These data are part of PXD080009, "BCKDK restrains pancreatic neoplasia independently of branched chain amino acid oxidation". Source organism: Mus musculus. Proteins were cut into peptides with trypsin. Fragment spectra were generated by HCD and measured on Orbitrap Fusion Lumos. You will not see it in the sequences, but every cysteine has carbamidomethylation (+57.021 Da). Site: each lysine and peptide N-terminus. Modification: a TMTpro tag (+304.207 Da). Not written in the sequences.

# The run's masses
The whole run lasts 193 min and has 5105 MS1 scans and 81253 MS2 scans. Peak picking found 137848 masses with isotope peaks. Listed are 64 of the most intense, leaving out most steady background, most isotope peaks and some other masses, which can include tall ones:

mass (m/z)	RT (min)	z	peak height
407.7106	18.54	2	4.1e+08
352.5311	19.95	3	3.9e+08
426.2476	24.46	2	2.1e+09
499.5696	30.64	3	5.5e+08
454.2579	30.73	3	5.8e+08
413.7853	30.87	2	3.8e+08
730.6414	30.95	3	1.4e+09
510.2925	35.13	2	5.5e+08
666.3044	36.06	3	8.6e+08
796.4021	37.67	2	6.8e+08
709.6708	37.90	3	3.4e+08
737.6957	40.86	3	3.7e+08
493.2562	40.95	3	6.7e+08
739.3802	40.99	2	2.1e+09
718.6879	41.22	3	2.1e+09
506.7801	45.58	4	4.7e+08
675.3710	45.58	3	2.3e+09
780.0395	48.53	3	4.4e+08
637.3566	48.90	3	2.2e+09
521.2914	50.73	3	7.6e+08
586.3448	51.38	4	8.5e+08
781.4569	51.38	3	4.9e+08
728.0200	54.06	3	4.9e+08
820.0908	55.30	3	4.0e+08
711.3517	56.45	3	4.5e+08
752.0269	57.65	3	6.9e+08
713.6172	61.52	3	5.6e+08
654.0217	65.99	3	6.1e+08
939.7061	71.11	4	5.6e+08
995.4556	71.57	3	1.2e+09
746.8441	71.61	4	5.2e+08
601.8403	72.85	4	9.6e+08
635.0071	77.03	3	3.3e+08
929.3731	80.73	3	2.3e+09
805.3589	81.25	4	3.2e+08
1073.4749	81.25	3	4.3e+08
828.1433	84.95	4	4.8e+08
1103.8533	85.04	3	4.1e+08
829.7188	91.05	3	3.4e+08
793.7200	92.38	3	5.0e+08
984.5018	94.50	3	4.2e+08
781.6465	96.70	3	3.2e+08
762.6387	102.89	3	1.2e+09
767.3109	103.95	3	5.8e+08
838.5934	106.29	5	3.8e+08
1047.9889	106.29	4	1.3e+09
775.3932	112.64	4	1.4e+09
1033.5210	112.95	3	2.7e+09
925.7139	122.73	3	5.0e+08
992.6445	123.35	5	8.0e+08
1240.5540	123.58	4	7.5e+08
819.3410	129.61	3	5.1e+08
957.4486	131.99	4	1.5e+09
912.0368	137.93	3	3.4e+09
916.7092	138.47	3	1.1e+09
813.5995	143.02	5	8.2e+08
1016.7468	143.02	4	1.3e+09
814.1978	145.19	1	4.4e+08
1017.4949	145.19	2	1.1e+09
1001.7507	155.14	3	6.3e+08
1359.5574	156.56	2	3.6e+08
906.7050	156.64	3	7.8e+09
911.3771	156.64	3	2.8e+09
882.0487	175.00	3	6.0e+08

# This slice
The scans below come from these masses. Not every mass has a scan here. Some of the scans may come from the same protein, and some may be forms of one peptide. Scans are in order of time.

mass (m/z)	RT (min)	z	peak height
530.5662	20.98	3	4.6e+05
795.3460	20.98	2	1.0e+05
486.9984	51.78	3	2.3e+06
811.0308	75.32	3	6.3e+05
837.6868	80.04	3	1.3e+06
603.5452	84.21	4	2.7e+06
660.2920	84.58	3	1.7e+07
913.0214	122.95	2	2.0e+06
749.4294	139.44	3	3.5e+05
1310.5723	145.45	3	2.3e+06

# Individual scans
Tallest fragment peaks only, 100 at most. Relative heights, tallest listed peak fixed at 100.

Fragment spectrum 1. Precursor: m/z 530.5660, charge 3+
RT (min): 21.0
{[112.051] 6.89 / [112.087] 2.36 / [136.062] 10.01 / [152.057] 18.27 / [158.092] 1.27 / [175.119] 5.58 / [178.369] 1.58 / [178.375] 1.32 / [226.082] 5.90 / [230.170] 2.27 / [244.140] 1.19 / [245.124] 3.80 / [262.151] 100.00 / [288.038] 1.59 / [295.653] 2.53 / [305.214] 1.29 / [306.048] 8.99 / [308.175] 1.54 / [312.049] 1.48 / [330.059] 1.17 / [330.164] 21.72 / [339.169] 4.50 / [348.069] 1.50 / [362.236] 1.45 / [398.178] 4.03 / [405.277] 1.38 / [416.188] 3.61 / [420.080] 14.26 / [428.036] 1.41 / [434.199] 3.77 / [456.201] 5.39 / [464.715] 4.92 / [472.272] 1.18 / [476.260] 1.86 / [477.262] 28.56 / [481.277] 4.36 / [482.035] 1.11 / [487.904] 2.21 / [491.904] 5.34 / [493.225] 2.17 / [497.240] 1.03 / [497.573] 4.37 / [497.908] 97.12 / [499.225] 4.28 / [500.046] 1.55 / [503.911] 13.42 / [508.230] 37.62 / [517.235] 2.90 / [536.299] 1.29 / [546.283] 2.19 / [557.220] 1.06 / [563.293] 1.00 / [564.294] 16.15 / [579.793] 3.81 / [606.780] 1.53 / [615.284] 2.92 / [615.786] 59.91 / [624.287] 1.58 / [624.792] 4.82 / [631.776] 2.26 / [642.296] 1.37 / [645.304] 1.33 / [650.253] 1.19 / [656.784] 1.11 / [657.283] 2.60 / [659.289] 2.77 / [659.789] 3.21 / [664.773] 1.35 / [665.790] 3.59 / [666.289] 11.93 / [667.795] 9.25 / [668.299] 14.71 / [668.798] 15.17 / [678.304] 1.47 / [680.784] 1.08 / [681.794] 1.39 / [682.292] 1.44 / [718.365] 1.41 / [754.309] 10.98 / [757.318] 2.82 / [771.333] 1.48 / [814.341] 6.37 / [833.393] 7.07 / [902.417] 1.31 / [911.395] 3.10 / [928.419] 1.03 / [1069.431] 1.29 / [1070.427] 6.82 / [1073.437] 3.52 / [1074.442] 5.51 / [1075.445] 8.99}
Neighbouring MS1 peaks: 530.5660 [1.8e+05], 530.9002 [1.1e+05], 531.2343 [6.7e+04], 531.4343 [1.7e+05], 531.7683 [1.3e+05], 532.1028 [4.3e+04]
Peak assignments:
y1 +R 175.12
y2 +S 262.15
y4 +GD 434.20
y5^2 +R 295.65
y10^2 557.22
b1 +G 362.24
b2 +D 477.26
b3 +S 564.29
b5 +PG 718.37
b6 +D 833.39
b10^2 664.77
y1-NH3 158.09
y2-H2O 244.14
y2-NH3 245.12
y4-H2O 416.19
y6-H3PO4^2 330.16
y9-H3PO4 928.42
y9-H3PO4^2 464.72
y10-H3PO4^2 508.23
b3-H2O 546.28
b7-H3PO4 902.42
b10-H3PO4^2 615.79
a3 536.30
precursor-H3PO4^3 497.91
R-NH3 immonium 112.09
intact tag 305.21
Possible identities:
1. GDSPGDS(+79.97)RGDSR | 0.99
Protein: Fibrinogen alpha chain (Fga, E9PV24)

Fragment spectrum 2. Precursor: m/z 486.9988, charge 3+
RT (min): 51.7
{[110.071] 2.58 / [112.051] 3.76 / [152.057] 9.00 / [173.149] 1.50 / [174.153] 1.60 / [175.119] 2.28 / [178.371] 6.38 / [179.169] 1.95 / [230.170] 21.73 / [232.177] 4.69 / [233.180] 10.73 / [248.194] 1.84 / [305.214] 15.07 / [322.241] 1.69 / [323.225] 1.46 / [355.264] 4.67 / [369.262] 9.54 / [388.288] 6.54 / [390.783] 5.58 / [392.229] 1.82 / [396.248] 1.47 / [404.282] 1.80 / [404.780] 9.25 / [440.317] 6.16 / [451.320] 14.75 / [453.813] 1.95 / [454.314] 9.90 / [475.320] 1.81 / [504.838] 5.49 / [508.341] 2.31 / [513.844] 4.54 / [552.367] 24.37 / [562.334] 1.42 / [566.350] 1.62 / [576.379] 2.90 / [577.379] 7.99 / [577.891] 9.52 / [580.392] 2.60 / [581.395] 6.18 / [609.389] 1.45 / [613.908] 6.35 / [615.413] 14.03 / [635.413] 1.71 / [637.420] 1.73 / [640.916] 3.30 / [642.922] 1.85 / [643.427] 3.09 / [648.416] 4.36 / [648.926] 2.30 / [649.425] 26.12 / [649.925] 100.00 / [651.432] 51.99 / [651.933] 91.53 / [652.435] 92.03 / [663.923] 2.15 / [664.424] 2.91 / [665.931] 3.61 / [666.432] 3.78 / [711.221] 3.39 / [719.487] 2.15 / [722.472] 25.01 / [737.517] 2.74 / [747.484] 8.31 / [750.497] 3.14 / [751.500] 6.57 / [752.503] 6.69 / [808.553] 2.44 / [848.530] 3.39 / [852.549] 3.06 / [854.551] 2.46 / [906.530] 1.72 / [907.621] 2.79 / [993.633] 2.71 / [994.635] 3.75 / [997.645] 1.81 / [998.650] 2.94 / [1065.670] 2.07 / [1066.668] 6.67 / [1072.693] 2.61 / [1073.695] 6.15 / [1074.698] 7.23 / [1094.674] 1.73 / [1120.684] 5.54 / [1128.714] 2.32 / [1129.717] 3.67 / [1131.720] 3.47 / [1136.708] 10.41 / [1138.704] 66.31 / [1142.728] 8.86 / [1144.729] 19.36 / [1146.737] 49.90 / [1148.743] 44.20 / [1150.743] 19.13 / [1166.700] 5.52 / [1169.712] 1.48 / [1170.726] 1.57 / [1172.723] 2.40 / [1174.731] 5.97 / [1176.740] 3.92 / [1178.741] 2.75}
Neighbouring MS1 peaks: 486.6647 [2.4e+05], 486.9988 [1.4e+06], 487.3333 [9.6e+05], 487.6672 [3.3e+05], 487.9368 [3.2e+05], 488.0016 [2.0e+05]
Peak assignments: -
Possible identities: unknown

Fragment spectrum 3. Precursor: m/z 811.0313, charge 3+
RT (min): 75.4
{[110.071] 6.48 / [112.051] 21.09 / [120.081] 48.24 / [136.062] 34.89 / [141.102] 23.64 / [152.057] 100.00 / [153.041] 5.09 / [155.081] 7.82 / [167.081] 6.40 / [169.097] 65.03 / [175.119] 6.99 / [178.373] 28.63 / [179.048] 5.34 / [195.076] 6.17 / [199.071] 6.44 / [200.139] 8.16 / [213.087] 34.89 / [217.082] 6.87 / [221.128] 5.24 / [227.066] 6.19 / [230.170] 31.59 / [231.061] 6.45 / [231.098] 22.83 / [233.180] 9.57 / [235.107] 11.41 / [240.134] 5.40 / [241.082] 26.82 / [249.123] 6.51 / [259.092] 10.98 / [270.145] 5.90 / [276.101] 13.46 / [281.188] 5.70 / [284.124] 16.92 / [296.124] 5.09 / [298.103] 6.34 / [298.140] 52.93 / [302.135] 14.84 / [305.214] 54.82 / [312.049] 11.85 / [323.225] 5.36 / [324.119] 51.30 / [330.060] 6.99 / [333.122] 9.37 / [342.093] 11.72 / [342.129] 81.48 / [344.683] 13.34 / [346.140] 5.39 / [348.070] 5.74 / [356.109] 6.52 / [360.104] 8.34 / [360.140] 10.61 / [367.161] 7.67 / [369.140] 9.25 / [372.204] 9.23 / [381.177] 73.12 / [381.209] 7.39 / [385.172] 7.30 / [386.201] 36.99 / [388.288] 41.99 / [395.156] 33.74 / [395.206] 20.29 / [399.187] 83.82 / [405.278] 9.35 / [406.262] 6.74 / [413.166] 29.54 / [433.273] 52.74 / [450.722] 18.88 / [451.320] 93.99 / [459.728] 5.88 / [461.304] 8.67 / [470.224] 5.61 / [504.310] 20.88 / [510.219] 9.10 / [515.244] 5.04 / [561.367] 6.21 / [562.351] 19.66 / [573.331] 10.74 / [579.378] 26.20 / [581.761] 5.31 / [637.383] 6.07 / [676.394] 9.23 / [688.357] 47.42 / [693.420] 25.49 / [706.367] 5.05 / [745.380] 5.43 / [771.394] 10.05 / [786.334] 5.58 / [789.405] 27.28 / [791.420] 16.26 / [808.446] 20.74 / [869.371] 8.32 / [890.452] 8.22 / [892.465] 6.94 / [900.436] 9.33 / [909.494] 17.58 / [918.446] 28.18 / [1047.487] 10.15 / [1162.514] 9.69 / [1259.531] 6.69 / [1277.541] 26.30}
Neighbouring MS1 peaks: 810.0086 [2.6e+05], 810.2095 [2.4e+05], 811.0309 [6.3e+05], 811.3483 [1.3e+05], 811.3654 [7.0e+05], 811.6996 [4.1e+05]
Peak assignments:
y1 +K 451.32
y2 +Q 579.38
y3 +N 693.42
y4 +D 808.45
y5 +T 909.49
b1 +Q 433.27
b2 +A 504.31
b4 +S(+79.97)D 786.33
y2-H2O 561.37
y2-NH3 562.35
y3-NH3 676.39
y4-NH3 791.42
y5-NH3 892.47
b3-H3PO4 573.33
b4-H3PO4 688.36
b5-H3PO4 789.41
b5-H2O 869.37
b6-H3PO4 918.45
b7-H3PO4 1047.49
b8-H3PO4 1162.51
b9-H3PO4 1277.54
a1 405.28
internal-EDD-H2O 342.09
internal-TEE-H2O 342.13
internal-EDD 360.10
internal-TEE 360.14
F immonium 120.08
intact tag 305.21
Possible identities:
1. QAS(+79.97)DTEEDDFTDNQK | 0.99
Protein: Ubinuclein-2 (Ubn2, Q80WC1)

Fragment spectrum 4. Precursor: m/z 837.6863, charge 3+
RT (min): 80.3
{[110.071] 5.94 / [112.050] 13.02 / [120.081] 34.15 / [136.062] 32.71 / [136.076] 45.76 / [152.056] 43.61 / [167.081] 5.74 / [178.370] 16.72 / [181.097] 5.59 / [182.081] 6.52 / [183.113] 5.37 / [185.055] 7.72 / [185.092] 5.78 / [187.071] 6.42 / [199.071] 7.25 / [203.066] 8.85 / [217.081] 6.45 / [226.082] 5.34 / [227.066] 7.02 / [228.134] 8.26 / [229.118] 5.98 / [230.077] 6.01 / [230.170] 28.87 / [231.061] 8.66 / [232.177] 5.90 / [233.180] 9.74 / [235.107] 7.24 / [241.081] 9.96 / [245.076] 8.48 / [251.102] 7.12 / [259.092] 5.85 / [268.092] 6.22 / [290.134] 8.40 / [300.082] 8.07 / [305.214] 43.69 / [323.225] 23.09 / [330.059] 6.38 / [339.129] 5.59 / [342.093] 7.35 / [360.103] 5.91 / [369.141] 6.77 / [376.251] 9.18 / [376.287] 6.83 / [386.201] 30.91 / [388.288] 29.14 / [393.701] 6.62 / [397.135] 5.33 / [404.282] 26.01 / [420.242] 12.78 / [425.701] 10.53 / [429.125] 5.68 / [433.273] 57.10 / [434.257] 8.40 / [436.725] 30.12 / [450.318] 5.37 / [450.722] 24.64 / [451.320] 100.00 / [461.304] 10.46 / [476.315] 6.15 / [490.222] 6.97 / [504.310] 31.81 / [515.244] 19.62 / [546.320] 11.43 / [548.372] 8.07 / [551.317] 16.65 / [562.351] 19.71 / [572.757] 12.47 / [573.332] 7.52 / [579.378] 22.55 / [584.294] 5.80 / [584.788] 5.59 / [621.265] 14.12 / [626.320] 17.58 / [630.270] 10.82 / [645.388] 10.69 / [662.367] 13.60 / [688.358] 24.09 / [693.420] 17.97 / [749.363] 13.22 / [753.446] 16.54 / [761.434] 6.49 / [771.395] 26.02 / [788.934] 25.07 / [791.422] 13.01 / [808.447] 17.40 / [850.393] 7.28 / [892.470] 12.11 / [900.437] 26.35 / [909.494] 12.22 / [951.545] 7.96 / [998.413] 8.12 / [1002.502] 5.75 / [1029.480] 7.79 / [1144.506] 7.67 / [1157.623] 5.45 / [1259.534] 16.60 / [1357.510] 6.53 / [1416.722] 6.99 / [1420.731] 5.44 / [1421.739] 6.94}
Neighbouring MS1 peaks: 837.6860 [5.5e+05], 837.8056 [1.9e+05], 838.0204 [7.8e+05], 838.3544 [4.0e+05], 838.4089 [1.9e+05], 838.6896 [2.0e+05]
Compared with scan 3, the neutral mass is about 79.97 Da heavier. Recurring here: that scan's b1, b2, y1, y2, y3, y4 and y5.
Peak assignments:
y1 +K 451.32
y2 +Q 579.38
y3 +N 693.42
y4 +D 808.45
y5 +T 909.49
b1 +Q 433.27
b2 +A 504.31
y2-NH3 562.35
y4-NH3 791.42
y5-NH3 892.47
b3-H3PO4 573.33
b4-H3PO4 688.36
b6-H3PO4 998.41
b9-H3PO4 1357.51
a2 476.32
internal-EDD-H2O 342.09
internal-EDD 360.10
F immonium 120.08
intact tag 305.21
Possible identities:
1. QAS(+79.97)DT(+79.97)EEDDFTDNQK | 0.99
Protein: Ubinuclein-2 (Ubn2, Q80WC1)

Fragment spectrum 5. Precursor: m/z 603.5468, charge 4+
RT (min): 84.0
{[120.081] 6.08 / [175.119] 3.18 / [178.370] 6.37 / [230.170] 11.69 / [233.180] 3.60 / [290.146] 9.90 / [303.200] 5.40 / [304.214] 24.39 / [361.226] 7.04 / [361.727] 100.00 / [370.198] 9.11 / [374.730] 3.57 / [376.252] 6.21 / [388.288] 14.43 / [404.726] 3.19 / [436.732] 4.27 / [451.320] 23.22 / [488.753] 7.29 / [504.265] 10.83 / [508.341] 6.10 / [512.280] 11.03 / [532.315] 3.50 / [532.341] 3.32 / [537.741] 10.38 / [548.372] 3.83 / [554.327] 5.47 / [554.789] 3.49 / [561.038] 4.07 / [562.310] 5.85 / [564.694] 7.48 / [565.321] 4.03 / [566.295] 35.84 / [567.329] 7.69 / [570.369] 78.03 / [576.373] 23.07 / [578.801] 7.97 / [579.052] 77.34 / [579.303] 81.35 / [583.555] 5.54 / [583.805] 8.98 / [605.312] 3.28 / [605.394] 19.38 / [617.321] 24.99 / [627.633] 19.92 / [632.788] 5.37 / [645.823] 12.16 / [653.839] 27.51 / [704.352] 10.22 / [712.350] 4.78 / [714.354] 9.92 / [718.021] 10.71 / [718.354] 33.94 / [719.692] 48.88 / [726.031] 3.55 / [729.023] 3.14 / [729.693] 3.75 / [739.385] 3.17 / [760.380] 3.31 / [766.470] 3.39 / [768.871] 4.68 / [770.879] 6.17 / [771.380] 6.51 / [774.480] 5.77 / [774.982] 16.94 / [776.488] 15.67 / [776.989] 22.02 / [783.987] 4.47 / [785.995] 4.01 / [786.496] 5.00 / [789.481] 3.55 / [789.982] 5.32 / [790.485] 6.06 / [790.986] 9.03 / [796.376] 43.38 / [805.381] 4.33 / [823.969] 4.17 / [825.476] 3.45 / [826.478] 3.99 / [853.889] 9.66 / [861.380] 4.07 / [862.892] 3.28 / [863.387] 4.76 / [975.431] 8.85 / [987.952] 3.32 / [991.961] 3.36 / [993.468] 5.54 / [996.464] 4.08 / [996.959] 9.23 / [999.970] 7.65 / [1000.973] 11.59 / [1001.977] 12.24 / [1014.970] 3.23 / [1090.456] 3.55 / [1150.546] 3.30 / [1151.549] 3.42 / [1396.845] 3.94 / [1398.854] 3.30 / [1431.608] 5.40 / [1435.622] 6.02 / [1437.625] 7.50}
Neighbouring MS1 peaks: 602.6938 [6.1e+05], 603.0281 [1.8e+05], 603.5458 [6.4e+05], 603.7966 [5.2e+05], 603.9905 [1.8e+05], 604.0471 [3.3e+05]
Peak assignments:
y1 +K 451.32
y2^2 +R 304.21
y3^2 +D 361.73
y5^2 +WD 512.28
y7^2 +GE 605.31
y8^2 +P 653.84
y11^3 +SFR 566.30
b1 +A 376.25
b4-H3PO4 617.32
b5-H3PO4 704.35
b7-H3PO4^2 504.27
b10-H3PO4^2 645.82
b12-H3PO4^2 796.38
b13-H3PO4^2 853.89
precursor-H3PO4^4 579.05
F immonium 120.08
precursor-H3PO4^4 isotope 579.30
Possible identities:
1. AGS(+79.97)DSFRPGEWDDRK | 0.65
2. AGSDS(+79.97)FRPGEWDDRK | 0.35
The fragments leave the site open.
Protein: Protein lifeguard 3 (Tmbim1, Q8BJZ3)

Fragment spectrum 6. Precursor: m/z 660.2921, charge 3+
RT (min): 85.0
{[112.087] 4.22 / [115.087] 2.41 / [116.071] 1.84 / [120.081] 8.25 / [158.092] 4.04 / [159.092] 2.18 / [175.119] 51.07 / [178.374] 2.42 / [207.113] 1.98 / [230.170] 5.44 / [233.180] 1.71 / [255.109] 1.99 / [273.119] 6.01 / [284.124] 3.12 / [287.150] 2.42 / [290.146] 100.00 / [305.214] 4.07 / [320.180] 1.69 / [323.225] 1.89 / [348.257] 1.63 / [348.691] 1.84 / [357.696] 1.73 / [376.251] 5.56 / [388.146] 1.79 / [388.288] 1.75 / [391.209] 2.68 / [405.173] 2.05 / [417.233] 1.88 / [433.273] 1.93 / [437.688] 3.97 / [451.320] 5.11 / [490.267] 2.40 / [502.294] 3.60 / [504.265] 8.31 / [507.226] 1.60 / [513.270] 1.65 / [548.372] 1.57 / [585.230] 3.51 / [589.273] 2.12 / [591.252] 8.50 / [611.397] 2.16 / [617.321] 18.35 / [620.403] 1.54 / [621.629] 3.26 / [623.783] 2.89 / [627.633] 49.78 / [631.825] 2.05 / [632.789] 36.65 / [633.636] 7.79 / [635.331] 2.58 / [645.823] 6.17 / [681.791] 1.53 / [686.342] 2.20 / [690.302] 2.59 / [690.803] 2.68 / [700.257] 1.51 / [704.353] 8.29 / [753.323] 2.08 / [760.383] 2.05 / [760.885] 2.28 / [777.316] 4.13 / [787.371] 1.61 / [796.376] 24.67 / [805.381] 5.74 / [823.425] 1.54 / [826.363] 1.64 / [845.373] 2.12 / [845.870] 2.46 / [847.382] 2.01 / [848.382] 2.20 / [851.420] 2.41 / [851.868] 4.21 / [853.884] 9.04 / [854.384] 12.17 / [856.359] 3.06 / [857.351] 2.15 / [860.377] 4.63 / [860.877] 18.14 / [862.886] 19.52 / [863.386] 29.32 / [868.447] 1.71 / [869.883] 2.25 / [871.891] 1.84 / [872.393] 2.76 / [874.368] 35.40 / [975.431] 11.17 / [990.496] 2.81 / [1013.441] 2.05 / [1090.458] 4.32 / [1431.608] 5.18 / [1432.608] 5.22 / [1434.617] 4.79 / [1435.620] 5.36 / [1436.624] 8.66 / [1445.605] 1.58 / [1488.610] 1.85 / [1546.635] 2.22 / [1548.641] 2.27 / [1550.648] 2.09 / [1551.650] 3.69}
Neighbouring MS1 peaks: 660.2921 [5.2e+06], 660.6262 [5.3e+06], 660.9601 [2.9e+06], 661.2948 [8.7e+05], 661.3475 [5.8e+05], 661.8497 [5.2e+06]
Peak assignments:
y1 +R 175.12
y2 +D 290.15
y3 +D 405.17
y4 +W 591.25
y6 +GE 777.32
y7 +P 874.37
y7^2 437.69
y9^2 +FR 589.27
y10^2 +S 632.79
y11^2 +D 690.30
b1 +A 376.25
b2 +G 433.27
b12^2 845.37
y1-NH3 158.09
y2-NH3 273.12
y3-NH3 388.15
y7-H2O 856.36
y8-NH3 1013.44
y8-NH3^2 507.23
y10-H2O^2 623.78
y11-NH3^2 681.79
y13-H3PO4^2 753.32
b3-H3PO4 502.29
b4-H3PO4 617.32
b5-H3PO4 704.35
b6-H3PO4 851.42
b7-H3PO4^2 504.27
b10-H3PO4^2 645.82
b12-H3PO4^2 796.38
b13-H3PO4^2 853.88
a1 348.26
precursor-H3PO4^3 627.63
internal-PGE 284.12
internal-SFR 391.21
internal-PGEWD 585.23
internal-PGEWDD 700.26
R-NH3 immonium 112.09
F immonium 120.08
W immonium 159.09
intact tag 305.21
y11^2 isotope 690.80
b12^2 isotope 845.87
b13-H3PO4^2 isotope 854.38
Possible identities:
1. AGS(+79.97)DSFRPGEWDDR | 0.85
2. AGSDS(+79.97)FRPGEWDDR | 0.15
The fragments leave the site open.
Protein: Protein lifeguard 3 (Tmbim1, Q8BJZ3)

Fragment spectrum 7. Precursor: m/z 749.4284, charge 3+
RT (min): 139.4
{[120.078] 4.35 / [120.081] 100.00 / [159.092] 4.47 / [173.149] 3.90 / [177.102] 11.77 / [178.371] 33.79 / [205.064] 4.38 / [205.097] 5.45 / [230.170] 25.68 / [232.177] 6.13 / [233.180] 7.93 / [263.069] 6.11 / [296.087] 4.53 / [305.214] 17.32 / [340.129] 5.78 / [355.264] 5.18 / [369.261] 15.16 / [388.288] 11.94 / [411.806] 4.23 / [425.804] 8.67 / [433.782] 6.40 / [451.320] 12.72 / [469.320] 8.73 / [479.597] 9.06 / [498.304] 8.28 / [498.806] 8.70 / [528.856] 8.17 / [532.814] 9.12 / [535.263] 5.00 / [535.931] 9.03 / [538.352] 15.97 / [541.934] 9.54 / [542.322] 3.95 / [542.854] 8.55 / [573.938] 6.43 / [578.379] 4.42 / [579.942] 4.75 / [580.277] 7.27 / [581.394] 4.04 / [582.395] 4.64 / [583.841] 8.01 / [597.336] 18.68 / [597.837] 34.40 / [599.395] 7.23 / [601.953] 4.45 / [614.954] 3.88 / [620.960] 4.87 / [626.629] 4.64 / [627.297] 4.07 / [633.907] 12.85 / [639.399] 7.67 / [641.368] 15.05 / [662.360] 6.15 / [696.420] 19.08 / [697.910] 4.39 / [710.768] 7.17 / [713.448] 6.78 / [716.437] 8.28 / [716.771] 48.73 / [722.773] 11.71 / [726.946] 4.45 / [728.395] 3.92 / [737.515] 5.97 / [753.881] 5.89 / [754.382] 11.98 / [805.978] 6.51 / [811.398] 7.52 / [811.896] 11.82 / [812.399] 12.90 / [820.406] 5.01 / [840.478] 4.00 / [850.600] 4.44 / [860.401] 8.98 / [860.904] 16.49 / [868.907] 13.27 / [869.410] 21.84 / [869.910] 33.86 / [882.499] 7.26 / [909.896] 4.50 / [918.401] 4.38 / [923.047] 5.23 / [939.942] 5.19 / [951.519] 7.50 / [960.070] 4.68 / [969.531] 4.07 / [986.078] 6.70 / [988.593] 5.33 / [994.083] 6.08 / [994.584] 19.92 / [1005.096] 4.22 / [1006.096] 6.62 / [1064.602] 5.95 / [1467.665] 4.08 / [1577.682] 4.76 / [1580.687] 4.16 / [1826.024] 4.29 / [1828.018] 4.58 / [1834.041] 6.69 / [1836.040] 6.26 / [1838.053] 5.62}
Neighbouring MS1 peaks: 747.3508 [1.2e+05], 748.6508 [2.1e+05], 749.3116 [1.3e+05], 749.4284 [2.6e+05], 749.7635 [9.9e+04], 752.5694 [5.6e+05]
Peak assignments:
y1 +K 451.32
y2 +S 538.35
y3 +T 639.40
y4 +G 696.42
y5 +W 882.50
b1 +K 737.52
b1^2 369.26
b2 +L 850.60
b2^2 425.80
b3^2 +S 469.32
b4^2 +F 542.85
b5^2 +L 599.40
y6-H3PO4 951.52
y7-H3PO4 1064.60
b6-H3PO4^2 633.91
b7-H3PO4^2 726.95
b9-H3PO4^2 805.98
precursor-H3PO4^3 716.77
F immonium 120.08
W immonium 159.09
intact tag 305.21
Possible identities:
1. KLSFLS(+79.97)WGTSK | 0.99
Protein: Rhophilin-2 (Rhpn2, Q8BWR8)

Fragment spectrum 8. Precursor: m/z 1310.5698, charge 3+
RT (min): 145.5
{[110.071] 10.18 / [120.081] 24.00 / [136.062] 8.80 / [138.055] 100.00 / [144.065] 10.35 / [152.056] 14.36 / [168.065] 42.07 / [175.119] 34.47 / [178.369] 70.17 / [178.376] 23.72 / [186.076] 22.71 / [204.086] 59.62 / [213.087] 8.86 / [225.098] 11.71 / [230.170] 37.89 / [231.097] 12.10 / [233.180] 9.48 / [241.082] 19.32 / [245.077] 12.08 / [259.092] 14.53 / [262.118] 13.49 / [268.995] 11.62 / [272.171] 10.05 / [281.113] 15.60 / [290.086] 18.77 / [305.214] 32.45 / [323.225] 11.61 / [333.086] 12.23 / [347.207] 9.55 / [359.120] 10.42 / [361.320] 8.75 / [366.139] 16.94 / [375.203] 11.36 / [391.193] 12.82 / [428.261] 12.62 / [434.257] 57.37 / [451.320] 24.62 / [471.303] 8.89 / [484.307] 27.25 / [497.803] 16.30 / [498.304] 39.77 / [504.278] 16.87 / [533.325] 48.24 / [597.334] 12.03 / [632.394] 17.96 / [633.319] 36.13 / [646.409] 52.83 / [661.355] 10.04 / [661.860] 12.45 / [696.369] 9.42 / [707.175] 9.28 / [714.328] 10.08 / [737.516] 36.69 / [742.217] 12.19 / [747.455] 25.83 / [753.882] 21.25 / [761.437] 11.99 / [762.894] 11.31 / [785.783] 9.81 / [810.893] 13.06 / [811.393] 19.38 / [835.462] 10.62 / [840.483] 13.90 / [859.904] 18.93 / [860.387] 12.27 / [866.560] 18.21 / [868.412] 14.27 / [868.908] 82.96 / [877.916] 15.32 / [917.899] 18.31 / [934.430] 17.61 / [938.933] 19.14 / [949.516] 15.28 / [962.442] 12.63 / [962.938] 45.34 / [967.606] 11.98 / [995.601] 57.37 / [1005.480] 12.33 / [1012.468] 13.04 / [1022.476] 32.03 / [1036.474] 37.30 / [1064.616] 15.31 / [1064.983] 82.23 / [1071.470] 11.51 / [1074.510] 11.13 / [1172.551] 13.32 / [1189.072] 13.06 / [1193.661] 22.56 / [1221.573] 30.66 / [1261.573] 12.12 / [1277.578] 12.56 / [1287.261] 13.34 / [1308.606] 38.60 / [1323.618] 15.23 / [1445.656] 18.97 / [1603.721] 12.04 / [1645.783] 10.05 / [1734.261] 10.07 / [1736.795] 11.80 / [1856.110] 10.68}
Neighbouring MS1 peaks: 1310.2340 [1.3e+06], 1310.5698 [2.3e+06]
Peak assignments:
y1 +R 175.12
y3 +SE 391.19
y4 +L 504.28
y5 +E 633.32
y9 1005.48
b1 +E 434.26
b2 +V 533.33
b3 +I 646.41
b4 +T 747.46
b6 +SD 949.52
b10 1323.62
y10-H3PO4 1074.51
y11-H3PO4 1221.57
y12-H3PO4 1308.61
y13-H3PO4 1445.66
y15-H3PO4 1645.78
internal-DCG 333.09
H immonium 110.07
F immonium 120.08
intact tag 305.21
Possible identities:
1. EVITSDDGSDCGDATELDISHSFS(+79.97)GSLDELSER as its M+2 isotope | 0.90
2. EVITSDDGSDCGDATELDISHSFSGS(+79.97)LDELSER as its M+2 isotope | 0.10
The fragments leave the site open.
Protein: Fibrinogen alpha chain (Fga, E9PV24)

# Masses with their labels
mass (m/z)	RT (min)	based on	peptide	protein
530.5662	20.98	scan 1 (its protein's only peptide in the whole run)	GDSPGDS(+79.97)RGDSR	Fga (rests on one peptide)
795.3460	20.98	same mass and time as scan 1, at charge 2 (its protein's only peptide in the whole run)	GDSPGDS(+79.97)RGDSR	Fga (rests on one peptide)
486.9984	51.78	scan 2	no label	-
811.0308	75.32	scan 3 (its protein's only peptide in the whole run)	QAS(+79.97)DTEEDDFTDNQK	Ubn2 (rests on one peptide)
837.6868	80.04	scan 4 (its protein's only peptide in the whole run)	QAS(+79.97)DT(+79.97)EEDDFTDNQK	Ubn2 (rests on one peptide)
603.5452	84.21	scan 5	AGS(+79.97)DSFRPGEWDDRK (site uncertain)	Tmbim1
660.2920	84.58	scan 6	AGS(+79.97)DSFRPGEWDDR (site uncertain)	Tmbim1
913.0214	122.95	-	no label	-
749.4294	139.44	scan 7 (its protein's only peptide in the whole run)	KLSFLS(+79.97)WGTSK	Rhpn2 (rests on one peptide)
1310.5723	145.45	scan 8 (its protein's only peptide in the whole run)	EVITSDDGSDCGDATELDISHSFS(+79.97)GSLDELSER as its M+2 isotope (site uncertain)	Fga (rests on one peptide)

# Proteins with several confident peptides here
- Scans 1 and 8: 2 peptides of Fibrinogen alpha chain (Fga, E9PV24). These scans cover residues 273-284 and 428-460 of its 789 residues.
- Scans 5 and 6: 2 peptides of Protein lifeguard 3 (Tmbim1, Q8BJZ3). These scans cover residues 77-91 of its 309 residues.